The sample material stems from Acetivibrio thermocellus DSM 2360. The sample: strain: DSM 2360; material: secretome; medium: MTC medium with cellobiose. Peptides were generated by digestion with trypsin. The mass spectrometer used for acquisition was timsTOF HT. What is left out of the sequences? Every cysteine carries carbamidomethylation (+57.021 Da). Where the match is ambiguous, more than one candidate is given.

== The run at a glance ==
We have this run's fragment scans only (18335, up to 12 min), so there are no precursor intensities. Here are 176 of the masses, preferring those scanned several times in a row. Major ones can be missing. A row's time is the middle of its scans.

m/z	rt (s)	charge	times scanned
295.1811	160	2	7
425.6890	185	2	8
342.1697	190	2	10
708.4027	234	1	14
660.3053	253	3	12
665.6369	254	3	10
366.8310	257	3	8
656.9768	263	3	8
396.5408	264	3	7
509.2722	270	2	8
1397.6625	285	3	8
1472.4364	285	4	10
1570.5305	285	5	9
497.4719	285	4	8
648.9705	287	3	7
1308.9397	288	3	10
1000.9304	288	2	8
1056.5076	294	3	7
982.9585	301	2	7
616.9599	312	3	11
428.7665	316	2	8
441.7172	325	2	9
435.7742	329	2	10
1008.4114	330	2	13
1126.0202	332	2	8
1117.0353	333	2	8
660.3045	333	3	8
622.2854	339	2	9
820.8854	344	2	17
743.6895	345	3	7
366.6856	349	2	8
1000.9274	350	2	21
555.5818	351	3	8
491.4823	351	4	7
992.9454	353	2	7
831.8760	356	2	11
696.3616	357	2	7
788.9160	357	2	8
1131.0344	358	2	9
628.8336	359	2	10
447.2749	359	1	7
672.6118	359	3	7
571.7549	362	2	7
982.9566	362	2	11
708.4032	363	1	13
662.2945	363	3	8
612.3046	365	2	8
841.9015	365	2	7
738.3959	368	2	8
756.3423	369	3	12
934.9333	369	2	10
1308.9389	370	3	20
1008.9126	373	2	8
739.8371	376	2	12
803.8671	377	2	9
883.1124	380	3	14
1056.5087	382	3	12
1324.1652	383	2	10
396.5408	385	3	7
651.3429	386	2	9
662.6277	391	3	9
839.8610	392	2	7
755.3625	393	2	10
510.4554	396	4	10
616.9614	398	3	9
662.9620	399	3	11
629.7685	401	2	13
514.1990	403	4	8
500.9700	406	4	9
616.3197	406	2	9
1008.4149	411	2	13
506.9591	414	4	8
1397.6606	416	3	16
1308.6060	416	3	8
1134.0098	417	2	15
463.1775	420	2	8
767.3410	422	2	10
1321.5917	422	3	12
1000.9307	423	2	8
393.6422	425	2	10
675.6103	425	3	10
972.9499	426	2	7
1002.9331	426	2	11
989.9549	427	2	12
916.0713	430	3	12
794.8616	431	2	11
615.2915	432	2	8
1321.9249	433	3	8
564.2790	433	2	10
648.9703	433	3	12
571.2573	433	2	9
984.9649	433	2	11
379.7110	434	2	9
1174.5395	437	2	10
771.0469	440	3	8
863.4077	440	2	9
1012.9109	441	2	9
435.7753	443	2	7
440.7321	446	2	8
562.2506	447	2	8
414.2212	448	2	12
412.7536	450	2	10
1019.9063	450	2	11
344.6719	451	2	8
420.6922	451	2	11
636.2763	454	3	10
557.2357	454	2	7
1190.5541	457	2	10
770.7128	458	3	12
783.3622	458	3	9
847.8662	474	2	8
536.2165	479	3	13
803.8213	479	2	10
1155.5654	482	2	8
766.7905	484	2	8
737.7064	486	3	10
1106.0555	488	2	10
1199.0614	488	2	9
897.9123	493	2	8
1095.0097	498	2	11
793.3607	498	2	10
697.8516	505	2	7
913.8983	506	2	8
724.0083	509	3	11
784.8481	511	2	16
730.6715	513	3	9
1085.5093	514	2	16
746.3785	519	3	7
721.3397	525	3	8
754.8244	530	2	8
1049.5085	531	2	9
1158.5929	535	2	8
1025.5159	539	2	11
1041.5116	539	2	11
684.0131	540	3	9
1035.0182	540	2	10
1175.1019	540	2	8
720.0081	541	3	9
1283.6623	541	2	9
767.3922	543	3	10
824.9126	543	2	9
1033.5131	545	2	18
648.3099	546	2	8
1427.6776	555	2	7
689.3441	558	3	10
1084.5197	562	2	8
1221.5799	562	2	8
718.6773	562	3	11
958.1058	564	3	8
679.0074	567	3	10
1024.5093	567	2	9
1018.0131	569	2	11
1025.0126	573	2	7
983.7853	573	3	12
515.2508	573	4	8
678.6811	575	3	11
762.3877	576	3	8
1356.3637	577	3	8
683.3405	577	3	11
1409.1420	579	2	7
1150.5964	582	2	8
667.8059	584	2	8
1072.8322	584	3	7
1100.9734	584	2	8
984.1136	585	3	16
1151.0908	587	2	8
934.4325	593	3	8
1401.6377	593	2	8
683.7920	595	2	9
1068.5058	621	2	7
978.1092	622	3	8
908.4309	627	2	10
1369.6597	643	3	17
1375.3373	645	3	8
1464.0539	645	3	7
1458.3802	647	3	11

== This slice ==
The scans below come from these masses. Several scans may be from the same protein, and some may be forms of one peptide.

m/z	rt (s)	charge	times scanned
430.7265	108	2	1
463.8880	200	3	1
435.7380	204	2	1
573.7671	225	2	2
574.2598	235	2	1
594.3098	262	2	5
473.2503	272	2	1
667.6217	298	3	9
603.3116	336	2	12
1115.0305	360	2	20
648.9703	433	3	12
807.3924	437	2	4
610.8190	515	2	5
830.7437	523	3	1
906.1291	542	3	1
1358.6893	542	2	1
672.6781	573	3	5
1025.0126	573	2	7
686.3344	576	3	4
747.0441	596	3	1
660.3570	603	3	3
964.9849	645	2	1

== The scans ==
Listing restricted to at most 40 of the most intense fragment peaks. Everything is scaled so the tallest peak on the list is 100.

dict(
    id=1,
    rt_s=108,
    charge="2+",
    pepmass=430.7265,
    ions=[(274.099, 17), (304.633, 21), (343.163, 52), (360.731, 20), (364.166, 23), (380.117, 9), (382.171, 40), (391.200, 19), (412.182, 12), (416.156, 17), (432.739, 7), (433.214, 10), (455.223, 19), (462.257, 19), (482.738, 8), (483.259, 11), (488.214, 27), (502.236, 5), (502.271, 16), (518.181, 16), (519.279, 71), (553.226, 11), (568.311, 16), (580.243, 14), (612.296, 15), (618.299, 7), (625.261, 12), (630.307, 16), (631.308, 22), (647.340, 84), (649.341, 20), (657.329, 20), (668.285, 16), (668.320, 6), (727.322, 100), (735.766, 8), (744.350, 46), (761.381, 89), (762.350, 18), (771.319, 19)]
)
Assignments:
m/z 462.257: y4
m/z 519.279: y5 +G
m/z 647.340: y6 +Q
m/z 761.381: y7 +N
m/z 630.307: y6-NH3
m/z 744.350: y7-NH3
m/z 382.171: b4-NH3
Assignment: VNQGDTVK
ID confidence: 98%
Source protein: Biotin/lipoyl attachment domain-containing protein (Cthe_0700, A3DDA6)

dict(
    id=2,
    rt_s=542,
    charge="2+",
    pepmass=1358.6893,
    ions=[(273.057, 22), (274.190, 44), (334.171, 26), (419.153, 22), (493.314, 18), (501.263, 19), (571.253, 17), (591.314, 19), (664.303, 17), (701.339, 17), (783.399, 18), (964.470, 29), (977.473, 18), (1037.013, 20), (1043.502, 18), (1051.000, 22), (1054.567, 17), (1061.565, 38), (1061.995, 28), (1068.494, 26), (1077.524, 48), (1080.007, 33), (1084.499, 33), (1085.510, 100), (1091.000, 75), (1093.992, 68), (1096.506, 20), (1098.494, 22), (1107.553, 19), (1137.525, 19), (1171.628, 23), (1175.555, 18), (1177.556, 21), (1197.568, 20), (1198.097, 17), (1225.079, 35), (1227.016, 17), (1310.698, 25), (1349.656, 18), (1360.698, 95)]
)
Assignments:
m/z 274.190: y2 +VR
m/z 1061.565: y9
m/z 1310.698: b13
m/z 493.314: b5-H2O
Assignment: IVLQGNDIESAVAETDPQTQYGIVR
ID confidence: 30%
Other contenders: SKFGVSVDDAYGLVREISFM[+15.9949]PNIR (prob. 30%)
Source protein: Protein translocase subunit SecD (secD, A3DDV9), if the peptide is right

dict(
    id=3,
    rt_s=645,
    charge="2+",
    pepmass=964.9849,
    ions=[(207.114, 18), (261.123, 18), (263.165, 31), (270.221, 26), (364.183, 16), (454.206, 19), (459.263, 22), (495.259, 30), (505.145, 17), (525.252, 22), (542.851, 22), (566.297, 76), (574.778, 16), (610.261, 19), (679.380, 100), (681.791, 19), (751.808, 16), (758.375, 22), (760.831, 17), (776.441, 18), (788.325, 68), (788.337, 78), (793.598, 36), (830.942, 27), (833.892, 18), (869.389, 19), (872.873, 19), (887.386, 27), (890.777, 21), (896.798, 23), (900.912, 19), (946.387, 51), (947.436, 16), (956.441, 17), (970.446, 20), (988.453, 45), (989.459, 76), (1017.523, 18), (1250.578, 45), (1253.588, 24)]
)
Assignments:
m/z 364.183: y3 +TPF
m/z 1250.578: y13
m/z 495.259: b4
m/z 566.297: b5 +A
m/z 679.380: b6 +I
m/z 776.441: b7 +P
m/z 947.436: y10-H2O
m/z 1017.523: b10-H2O
m/z 207.114: a2
Assignment: AYFIAIPTSAGTGSEVTPF
ID confidence: 85%
Source protein: Aldehyde-alcohol dehydrogenase (Cthe_0423, A3DCI2)

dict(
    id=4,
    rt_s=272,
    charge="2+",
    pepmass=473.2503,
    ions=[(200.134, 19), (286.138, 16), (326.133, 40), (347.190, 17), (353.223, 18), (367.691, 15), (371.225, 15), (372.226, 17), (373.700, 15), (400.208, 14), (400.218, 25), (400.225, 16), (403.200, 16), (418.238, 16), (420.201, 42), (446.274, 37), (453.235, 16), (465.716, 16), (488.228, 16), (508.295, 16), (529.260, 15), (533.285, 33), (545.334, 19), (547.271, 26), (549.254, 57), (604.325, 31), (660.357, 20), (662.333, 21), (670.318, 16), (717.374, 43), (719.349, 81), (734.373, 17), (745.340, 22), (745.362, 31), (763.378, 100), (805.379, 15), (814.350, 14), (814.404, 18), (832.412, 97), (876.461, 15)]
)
Assignments:
m/z 418.238: y4
m/z 547.271: y5 +E
m/z 660.357: y6 +I
m/z 717.374: y7 +G
m/z 832.412: y8 +N[+0.9840]
m/z 286.138: b3 +LN[+0.9840]G
m/z 400.218: y4-H2O
m/z 529.260: y5-H2O
m/z 814.404: y8-H2O
Assignment: LN[+0.9840]GIEVDGK
ID confidence: 99%
Source protein: Extracellular solute-binding protein family 1 (Cthe_1020, A3DE73)

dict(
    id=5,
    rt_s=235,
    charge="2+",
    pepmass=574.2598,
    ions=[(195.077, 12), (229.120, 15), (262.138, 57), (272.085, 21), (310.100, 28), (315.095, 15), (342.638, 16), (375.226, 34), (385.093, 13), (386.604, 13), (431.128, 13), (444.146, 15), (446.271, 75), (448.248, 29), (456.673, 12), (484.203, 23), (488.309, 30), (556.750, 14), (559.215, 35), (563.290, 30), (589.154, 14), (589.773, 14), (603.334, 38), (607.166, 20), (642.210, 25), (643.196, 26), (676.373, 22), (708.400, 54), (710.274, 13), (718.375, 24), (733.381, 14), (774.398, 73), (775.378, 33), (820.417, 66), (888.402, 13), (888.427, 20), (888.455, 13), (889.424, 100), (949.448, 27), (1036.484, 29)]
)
Assignments:
m/z 262.138: y2 +DK
m/z 375.226: y3 +I
m/z 488.309: y4 +L
m/z 603.334: y5 +D
m/z 774.398: y7 +GN
m/z 889.424: y8 +N[+0.9840]
Assignment: EEN[+0.9840]GNDLIDK
ID confidence: 95%
Source protein: Extracellular solute-binding protein family 1 (Cthe_1020, A3DE73)

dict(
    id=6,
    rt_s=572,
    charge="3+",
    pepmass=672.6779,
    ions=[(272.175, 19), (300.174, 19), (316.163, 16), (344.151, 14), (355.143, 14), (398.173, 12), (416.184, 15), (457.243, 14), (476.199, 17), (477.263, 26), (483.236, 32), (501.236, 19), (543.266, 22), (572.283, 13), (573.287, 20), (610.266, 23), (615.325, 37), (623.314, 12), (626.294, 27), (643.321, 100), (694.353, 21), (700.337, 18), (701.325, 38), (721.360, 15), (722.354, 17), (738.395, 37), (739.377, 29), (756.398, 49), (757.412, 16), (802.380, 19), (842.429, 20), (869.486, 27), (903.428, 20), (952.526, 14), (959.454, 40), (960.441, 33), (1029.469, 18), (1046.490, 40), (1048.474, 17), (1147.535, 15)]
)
Assignments:
m/z 700.337: y6
m/z 959.454: y9 +GTT
m/z 1046.490: y10 +S
m/z 1147.535: y11 +T
m/z 457.243: b4
m/z 643.321: b5 +W
m/z 756.398: b6 +L
m/z 869.486: b7 +L
m/z 316.163: y2-NH3
m/z 501.236: y4-NH3
m/z 572.283: y5-NH3
m/z 1029.469: y10-NH3
m/z 626.294: b5-NH3
m/z 738.395: b6-H2O
m/z 739.377: b6-NH3
m/z 952.526: b8-H2O
m/z 615.325: a5
Assignment: INTQWLLTSGTTE[-18.0106]ANAWK
ID confidence: 20%
Other contenders: INTQWLLTSGT[-18.0106]TEANAWK (prob. 10%); INTQWLLTSGTT[-18.0106]EANAWK (prob. 10%)
Source protein: Streptavidin (P22629, Streptomyces avidinii), a common contaminant, if the peptide is right

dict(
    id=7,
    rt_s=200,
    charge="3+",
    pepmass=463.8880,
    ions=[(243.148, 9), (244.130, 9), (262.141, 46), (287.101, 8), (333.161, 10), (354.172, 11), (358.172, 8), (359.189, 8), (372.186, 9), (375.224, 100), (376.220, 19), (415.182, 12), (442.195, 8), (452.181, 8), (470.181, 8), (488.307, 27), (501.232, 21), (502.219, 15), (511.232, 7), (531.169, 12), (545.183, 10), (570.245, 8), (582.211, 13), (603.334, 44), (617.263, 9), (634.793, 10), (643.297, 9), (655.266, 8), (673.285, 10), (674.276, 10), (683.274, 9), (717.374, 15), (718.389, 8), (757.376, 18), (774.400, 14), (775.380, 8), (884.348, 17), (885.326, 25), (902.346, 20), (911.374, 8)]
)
Against scan 5, the neutral mass is about 242.14 Da heavier. The peaks in common include that scan's y2, y3, y4, y5 and y7.
Assignments:
m/z 262.141: y2 +DK
m/z 375.224: y3 +I
m/z 488.307: y4 +L
m/z 603.334: y5 +D
m/z 717.374: y6 +N
m/z 359.189: y6 2+
m/z 774.400: y7 +G
m/z 243.148: b2 +NK
m/z 372.186: b3 +E
m/z 501.232: b4 +E
m/z 673.285: b6 +N[+0.9840]G
m/z 902.346: b8 +ND
m/z 244.130: y2-H2O
m/z 757.376: y7-NH3
m/z 354.172: b3-H2O
m/z 655.266: b6-H2O
m/z 884.348: b8-H2O
m/z 885.326: b8-NH3
m/z 287.101: int N[+0.9840]GN
Assignment: NKEEN[+0.9840]GNDLIDK
ID confidence: 90%
Source protein: Extracellular solute-binding protein family 1 (Cthe_1020, A3DE73)

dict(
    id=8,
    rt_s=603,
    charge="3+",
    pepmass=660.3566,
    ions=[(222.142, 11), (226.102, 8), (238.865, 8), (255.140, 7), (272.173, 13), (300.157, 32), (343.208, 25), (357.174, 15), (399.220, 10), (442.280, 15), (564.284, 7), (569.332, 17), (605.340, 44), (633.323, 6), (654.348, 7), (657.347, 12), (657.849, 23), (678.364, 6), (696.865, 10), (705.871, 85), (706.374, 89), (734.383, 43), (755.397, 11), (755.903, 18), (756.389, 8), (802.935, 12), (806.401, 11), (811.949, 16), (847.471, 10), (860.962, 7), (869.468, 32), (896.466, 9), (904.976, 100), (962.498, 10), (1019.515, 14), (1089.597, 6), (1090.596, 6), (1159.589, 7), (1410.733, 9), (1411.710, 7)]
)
Assignments:
m/z 272.173: y2 +PR
m/z 343.208: y3 +A
m/z 442.280: y4 +V
m/z 605.340: y5 +Y
m/z 734.383: y6 +E
m/z 847.471: y7 +I
m/z 1089.597: y9 +EL
m/z 657.347: y11 2+ +HS
m/z 1410.733: y12 +P
m/z 705.871: y12 2+
m/z 755.397: y13 2+ +V
m/z 811.949: y14 2+ +L
m/z 869.468: y15 2+ +D
m/z 904.976: y16 2+ +A
m/z 357.174: b4
m/z 569.332: b6 +LV
m/z 1019.515: b10
m/z 1159.589: y10-NH3
m/z 696.865: y12-H2O 2+
m/z 802.935: y14-H2O 2+
m/z 860.962: y15-NH3 2+
m/z 896.466: y16-NH3 2+
m/z 654.348: parent-H2O 3+
m/z 300.157: int IAD
m/z 706.374: y12 2+ isotope
m/z 755.903: y13 2+ isotope
m/z 1090.596: y9 isotope
Assignment: GIADLVPHSELIEYVAPR
ID confidence: 99%
Source protein: Lipoprotein (Cthe_1555, A3DFQ2)

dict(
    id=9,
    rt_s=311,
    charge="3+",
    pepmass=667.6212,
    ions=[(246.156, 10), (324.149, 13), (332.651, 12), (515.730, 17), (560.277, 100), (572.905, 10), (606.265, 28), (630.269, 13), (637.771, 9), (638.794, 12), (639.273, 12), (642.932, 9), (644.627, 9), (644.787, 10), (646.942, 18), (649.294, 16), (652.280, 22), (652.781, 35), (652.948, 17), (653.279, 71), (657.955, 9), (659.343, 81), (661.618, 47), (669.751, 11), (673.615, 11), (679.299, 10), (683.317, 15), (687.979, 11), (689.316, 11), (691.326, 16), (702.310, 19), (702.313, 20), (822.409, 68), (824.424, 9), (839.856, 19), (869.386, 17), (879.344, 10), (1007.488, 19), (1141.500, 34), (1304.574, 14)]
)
Assignments:
m/z 246.156: y2 +AR
m/z 839.856: y16 2+
m/z 683.317: b7
m/z 869.386: b8 +W
m/z 1141.500: b11 +SGQ
m/z 1304.574: b12 +Y
m/z 652.781: b12 2+
m/z 702.313: b13 2+ +V
m/z 661.618: parent-H2O 3+
Assignment: NAHSATTWSGQYVGGAEAR with a calcium ion in place of two protons (+37.947 Da) (unlocalised)
ID confidence: 40%
Source protein: Streptavidin (P22629, Streptomyces avidinii), a common contaminant, if the peptide is right

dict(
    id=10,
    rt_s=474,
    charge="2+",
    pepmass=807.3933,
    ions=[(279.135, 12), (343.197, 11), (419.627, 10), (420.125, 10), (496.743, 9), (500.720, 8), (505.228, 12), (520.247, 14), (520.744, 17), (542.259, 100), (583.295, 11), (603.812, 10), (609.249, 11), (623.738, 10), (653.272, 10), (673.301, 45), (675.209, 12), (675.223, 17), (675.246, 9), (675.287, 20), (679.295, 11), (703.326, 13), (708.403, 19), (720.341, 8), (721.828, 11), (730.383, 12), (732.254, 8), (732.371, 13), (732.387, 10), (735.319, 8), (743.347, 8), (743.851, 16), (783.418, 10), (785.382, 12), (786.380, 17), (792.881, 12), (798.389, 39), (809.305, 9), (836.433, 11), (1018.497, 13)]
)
Assignments: -
Assignment: unassigned

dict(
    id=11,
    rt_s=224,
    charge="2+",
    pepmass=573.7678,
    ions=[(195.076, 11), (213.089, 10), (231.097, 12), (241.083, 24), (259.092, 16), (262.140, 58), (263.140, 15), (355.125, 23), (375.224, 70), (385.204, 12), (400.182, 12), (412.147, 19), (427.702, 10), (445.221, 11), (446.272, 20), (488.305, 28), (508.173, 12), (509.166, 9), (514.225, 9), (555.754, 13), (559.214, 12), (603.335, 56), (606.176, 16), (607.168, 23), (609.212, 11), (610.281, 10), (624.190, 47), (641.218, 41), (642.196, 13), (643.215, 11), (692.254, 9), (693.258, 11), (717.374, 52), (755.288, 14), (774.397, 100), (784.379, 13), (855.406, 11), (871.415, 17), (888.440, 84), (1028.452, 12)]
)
Compared with scan 5, this peptide measures about 0.98 Da lighter. The peaks in common include scan 5's y2, y3, y4, y5 and y7. Moved by the same mass: that scan's y8 to 888.440.
Assignments:
m/z 262.140: y2 +DK
m/z 375.224: y3 +I
m/z 488.305: y4 +L
m/z 603.335: y5 +D
m/z 717.374: y6 +N
m/z 774.397: y7 +G
m/z 888.440: y8 +N
m/z 259.092: b2 +EE
m/z 871.415: y8-NH3
m/z 241.083: b2-H2O
m/z 355.125: b3-H2O
m/z 412.147: b4-H2O
m/z 641.218: b6-H2O
m/z 642.196: b6-NH3
m/z 755.288: b7-NH3
m/z 231.097: a2
m/z 400.182: int GNDL
Assignment: EENGNDLIDK
ID confidence: 99%
Source protein: Extracellular solute-binding protein family 1 (Cthe_1020, A3DE73)

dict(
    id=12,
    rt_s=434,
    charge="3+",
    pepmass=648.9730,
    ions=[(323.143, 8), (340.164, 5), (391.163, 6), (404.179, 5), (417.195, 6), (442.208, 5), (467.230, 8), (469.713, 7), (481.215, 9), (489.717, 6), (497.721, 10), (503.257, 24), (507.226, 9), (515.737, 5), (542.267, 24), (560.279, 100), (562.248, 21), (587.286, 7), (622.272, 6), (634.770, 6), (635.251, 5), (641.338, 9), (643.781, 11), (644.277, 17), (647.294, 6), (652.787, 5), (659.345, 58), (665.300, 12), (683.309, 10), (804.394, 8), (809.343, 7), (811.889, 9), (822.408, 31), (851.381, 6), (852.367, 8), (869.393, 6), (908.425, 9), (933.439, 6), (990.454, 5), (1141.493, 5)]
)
Assignments: -
Assignment: no confident match

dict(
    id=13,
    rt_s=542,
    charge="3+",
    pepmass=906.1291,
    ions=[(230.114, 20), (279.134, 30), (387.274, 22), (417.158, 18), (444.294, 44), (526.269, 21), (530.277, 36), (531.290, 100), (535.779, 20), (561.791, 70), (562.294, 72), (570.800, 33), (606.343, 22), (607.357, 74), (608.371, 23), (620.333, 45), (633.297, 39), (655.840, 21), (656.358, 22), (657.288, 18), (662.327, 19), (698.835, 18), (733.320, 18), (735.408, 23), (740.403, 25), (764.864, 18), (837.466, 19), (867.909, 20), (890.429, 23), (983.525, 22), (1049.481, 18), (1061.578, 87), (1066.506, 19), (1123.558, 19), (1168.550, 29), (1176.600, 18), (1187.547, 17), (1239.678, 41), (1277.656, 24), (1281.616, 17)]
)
Assignments:
m/z 387.274: y3 +IVR
m/z 444.294: y4 +G
m/z 607.357: y5 +Y
m/z 735.408: y6 +Q
m/z 1061.578: y9 +PQT
m/z 531.290: y9 2+
m/z 1176.600: y10 +D
m/z 1277.656: y11 +T
m/z 740.403: b7
m/z 1239.678: b12
m/z 1187.547: y22-NH3 2+
m/z 1123.558: b11-NH3
Assignment: IVLQGNDIESAVAETDPQTQYGIVR
ID confidence: 90%
Source protein: Protein translocase subunit SecD (secD, A3DDV9)

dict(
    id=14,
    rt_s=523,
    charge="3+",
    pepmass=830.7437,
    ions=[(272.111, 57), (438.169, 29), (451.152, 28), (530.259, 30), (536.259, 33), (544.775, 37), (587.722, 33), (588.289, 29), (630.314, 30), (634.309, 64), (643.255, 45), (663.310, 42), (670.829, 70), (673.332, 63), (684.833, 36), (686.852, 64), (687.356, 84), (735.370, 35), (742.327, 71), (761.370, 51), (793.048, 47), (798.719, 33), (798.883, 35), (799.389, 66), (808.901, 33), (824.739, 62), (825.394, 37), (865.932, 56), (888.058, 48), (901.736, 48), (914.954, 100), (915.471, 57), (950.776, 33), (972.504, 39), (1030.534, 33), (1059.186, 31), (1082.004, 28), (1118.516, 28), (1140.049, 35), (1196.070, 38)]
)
Assignments:
m/z 630.314: y11 2+
m/z 686.852: y12 2+ +I
m/z 914.954: y17 2+
m/z 1196.070: y22 2+
m/z 761.370: b7
m/z 1118.516: b11
m/z 684.833: b13 2+ +IH
m/z 798.883: b15 2+ +VE
m/z 735.370: y13-H2O 2+
m/z 799.389: y15-H2O 2+
m/z 824.739: parent-H2O 3+
m/z 687.356: y12 2+ isotope
Assignment: VN[+0.9840]GYNLVNAGDIHVEPITAYSDK
ID confidence: 60%
Other contenders: VNGYN[+0.9840]LVNAGDIHVEPITAYSDK (prob. 10%)
Source protein: Lipoprotein (Cthe_1555, A3DFQ2), if the peptide is right

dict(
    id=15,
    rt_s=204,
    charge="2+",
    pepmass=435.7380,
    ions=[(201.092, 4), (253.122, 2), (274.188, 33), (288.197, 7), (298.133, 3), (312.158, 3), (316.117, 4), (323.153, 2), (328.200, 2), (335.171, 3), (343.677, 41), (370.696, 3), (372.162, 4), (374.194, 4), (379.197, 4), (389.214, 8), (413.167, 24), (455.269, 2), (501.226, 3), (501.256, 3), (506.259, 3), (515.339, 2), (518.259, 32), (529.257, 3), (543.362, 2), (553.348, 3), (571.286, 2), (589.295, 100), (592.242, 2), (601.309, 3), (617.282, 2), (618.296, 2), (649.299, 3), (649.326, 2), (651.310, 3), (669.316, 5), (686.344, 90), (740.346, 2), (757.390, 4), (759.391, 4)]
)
Assignments:
m/z 274.188: y2 +VR
m/z 589.295: y5 +GQ[+0.9840]E
m/z 686.344: y6 +P
m/z 343.677: y6 2+
m/z 757.390: y7 +A
m/z 379.197: y7 2+
m/z 571.286: y5-H2O
m/z 669.316: y6-NH3
m/z 740.346: y7-NH3
m/z 413.167: int PGQ[+0.9840]E
Assignment: LAPGQ[+0.9840]EVR
ID confidence: 95%
Source protein: Glutamine--tRNA ligase (glnS, A3DDX2)

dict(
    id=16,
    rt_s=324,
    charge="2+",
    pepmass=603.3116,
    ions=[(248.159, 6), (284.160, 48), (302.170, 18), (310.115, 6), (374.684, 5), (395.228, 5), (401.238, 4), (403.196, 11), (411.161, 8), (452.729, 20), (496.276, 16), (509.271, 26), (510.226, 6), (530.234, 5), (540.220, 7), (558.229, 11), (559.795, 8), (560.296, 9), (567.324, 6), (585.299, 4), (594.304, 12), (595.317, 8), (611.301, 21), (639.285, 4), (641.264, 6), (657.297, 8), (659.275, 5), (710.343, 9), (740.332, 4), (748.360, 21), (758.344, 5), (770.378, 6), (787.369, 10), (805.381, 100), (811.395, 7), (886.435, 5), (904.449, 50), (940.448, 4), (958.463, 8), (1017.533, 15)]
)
Assignments:
m/z 248.159: y2 +TK
m/z 395.228: y3 +F
m/z 496.276: y4 +T
m/z 611.301: y5 +D
m/z 748.360: y6 +H
m/z 374.684: y6 2+
m/z 805.381: y7 +G
m/z 403.196: y7 2+
m/z 904.449: y8 +V
m/z 452.729: y8 2+
m/z 1017.533: y9 +L
m/z 509.271: y9 2+
m/z 559.795: y10 2+ +T
m/z 302.170: b3 +STL
m/z 401.238: b4 +V
m/z 595.317: b6 +GH
m/z 710.343: b7 +D
m/z 811.395: b8 +T
m/z 958.463: b9 +F
m/z 787.369: y7-H2O
m/z 886.435: y8-H2O
m/z 284.160: b3-H2O
m/z 940.448: b9-H2O
m/z 567.324: a6
m/z 594.304: parent-H2O 2+
m/z 310.115: int GHD
m/z 411.161: int GHDT
m/z 560.296: y10 2+ isotope
Assignment: STLVGHDTFTK
ID confidence: 99%
Source protein: Streptavidin (P22629, Streptomyces avidinii), a common contaminant

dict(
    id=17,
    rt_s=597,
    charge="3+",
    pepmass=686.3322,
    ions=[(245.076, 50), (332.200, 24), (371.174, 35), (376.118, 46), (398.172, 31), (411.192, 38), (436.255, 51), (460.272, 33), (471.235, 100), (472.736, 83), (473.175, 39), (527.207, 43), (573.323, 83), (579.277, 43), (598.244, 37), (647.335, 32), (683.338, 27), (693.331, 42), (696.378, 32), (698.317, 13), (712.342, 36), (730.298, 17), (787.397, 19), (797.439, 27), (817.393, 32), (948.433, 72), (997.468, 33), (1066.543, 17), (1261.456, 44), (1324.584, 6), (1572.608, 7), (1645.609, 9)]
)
Assignments:
m/z 573.323: y5
m/z 817.393: y7 +DE
m/z 948.433: y8 +M
m/z 398.172: b3 +FYS
m/z 376.118: int MDE
Assignment: FYSELAVEGLMDEPSLEK
ID confidence: 90%
Source protein: Extracellular solute-binding protein family 1 (Cthe_1020, A3DE73)

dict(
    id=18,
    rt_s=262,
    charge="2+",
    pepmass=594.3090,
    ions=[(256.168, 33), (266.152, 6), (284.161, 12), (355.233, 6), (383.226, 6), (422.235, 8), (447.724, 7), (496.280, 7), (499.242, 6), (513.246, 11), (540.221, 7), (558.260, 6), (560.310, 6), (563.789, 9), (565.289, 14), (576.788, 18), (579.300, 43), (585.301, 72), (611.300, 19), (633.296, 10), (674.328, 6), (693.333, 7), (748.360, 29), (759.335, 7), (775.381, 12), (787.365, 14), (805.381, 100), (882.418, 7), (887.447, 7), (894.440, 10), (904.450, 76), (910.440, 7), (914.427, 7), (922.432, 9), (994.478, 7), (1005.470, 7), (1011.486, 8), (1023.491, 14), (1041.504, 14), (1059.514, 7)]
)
Assignments:
m/z 496.280: y4
m/z 611.300: y5 +D
m/z 748.360: y6 +H
m/z 805.381: y7 +G
m/z 904.450: y8 +V
m/z 284.161: b3 +ST[-18.0106]L
m/z 383.226: b4 +V
m/z 1041.504: b10
m/z 787.365: y7-H2O
m/z 266.152: b3-H2O
m/z 422.235: b5-H2O
m/z 674.328: b7-H2O
m/z 775.381: b8-H2O
m/z 922.432: b9-H2O
m/z 1023.491: b10-H2O
m/z 256.168: a3
m/z 355.233: a4
m/z 585.301: parent-H2O 2+
Assignment: ST[-18.0106]LVGHDTFTK
ID confidence: 45%
Other contenders: S[-18.0106]TLVGHDTFTK (prob. 45%)
Source protein: Streptavidin (P22629, Streptomyces avidinii), a common contaminant

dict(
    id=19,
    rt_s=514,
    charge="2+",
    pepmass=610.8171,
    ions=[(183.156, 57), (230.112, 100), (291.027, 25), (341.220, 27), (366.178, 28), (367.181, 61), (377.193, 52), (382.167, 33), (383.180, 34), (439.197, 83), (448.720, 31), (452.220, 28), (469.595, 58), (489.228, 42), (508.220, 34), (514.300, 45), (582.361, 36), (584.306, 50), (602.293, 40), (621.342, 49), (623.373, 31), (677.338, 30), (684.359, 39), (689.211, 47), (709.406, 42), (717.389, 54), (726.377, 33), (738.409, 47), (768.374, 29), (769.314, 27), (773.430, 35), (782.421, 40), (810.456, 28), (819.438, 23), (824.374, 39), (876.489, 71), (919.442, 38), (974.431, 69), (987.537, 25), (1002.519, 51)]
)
Assignments:
m/z 621.342: y5
m/z 230.112: b2 +TQ
m/z 824.374: b7
m/z 602.293: parent-NH3 2+
Assignment: TQPCISHHLK
ID confidence: 45%
Source protein: Regulatory protein ArsR (Cthe_1697, A3DG40), if the peptide is right

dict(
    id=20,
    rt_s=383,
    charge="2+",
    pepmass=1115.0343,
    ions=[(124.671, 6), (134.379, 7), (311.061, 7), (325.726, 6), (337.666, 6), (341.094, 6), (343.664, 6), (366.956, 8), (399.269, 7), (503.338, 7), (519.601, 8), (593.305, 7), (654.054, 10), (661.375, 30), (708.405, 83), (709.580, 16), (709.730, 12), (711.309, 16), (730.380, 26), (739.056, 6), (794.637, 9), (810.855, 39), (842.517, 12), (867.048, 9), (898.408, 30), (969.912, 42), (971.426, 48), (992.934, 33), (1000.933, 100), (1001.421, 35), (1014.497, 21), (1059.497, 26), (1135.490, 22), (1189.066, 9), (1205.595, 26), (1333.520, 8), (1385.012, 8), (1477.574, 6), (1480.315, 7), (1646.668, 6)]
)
Assignments: -
Assignment: unidentified

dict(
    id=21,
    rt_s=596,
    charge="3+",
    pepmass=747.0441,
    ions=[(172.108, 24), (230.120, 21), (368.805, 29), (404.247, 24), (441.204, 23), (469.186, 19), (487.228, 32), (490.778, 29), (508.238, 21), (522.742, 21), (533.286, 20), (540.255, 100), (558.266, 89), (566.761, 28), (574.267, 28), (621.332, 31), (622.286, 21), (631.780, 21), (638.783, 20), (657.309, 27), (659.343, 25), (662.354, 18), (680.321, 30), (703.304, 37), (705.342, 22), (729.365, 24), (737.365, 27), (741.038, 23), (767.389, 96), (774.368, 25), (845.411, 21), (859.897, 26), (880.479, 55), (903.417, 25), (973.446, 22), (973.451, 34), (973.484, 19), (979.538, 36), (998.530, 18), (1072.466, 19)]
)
Assignments:
m/z 404.247: y4
m/z 533.286: y5 +E
m/z 767.389: y7 +FS
m/z 880.479: y8 +I
m/z 979.538: y9 +V
m/z 558.266: b5
m/z 973.451: b9
m/z 487.228: b9 2+
m/z 680.321: b13 2+
m/z 540.255: b5-H2O
m/z 741.038: parent-H2O 3+
Assignment: HYASVPGW[+3.9949]ASAEVIFSEGLSK
ID confidence: 35%
Source protein: Extracellular solute-binding protein family 1 (Cthe_1020, A3DE73), if the peptide is right

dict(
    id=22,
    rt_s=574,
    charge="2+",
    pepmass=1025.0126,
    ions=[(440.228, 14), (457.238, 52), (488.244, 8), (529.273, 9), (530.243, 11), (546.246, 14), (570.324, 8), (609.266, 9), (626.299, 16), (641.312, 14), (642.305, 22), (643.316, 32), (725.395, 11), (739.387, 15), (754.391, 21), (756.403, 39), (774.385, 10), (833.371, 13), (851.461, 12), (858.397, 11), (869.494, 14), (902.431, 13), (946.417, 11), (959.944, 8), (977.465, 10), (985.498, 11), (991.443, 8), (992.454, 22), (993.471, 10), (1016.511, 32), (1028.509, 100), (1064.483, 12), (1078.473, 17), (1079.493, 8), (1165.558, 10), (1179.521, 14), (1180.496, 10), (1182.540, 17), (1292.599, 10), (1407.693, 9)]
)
Assignments: -
Assignment: no reliable match

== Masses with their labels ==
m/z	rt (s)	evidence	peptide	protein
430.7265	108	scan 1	VNQGDTVK	Biotin/lipoyl attachment domain-containing protein (A3DDA6)
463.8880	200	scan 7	NKEEN[+0.9840]GNDLIDK	Extracellular solute-binding protein family 1 (A3DE73)
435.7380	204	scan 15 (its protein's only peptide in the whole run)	LAPGQ[+0.9840]EVR	glnS (rests on one peptide)
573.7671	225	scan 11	EENGNDLIDK	Extracellular solute-binding protein family 1 (A3DE73)
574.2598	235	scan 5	EEN[+0.9840]GNDLIDK	Extracellular solute-binding protein family 1 (A3DE73)
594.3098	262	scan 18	ST[-18.0106]LVGHDTFTK (site uncertain)	Streptavidin (P22629) of Streptomyces avidinii, a contaminant
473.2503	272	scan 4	LN[+0.9840]GIEVDGK	Extracellular solute-binding protein family 1 (A3DE73)
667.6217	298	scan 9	NAHSATTWSGQYVGGAEAR + a calcium ion in place of two protons (+37.947 Da) (site open) (only a guess)	Streptavidin (P22629) of Streptomyces avidinii, a contaminant, if the peptide is right
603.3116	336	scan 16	STLVGHDTFTK	Streptavidin (P22629) of Streptomyces avidinii, a contaminant
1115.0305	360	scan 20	not assigned	-
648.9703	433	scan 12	not assigned	-
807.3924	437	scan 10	not assigned	-
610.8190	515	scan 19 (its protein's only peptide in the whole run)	TQPCISHHLK (only a guess)	Regulatory protein ArsR (A3DG40), if the peptide is right (rests on one peptide)
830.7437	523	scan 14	VN[+0.9840]GYNLVNAGDIHVEPITAYSDK (uncertain)	Lipoprotein (A3DFQ2), if the peptide is right
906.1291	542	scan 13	IVLQGNDIESAVAETDPQTQYGIVR	secD
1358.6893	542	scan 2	IVLQGNDIESAVAETDPQTQYGIVR (only a guess)	secD, if the peptide is right
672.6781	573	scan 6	INTQWLLTSGTTE[-18.0106]ANAWK (only a guess)	Streptavidin (P22629) of Streptomyces avidinii, a contaminant, if the peptide is right
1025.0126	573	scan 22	not assigned	-
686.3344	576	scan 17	FYSELAVEGLMDEPSLEK	Extracellular solute-binding protein family 1 (A3DE73)
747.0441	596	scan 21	HYASVPGW[+3.9949]ASAEVIFSEGLSK (only a guess)	Extracellular solute-binding protein family 1 (A3DE73), if the peptide is right
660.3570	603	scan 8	GIADLVPHSELIEYVAPR	Lipoprotein (A3DFQ2)
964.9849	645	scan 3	AYFIAIPTSAGTGSEVTPF	Aldehyde-alcohol dehydrogenase (A3DCI2)

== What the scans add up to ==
- Scans 4, 5, 7, 11 and 17: 4 peptides of Extracellular solute-binding protein family 1 (Cthe_1020, A3DE73). These scans cover residues 198-206, 257-274 and 304-315 of its 459 residues. Scan 21 may belong here too.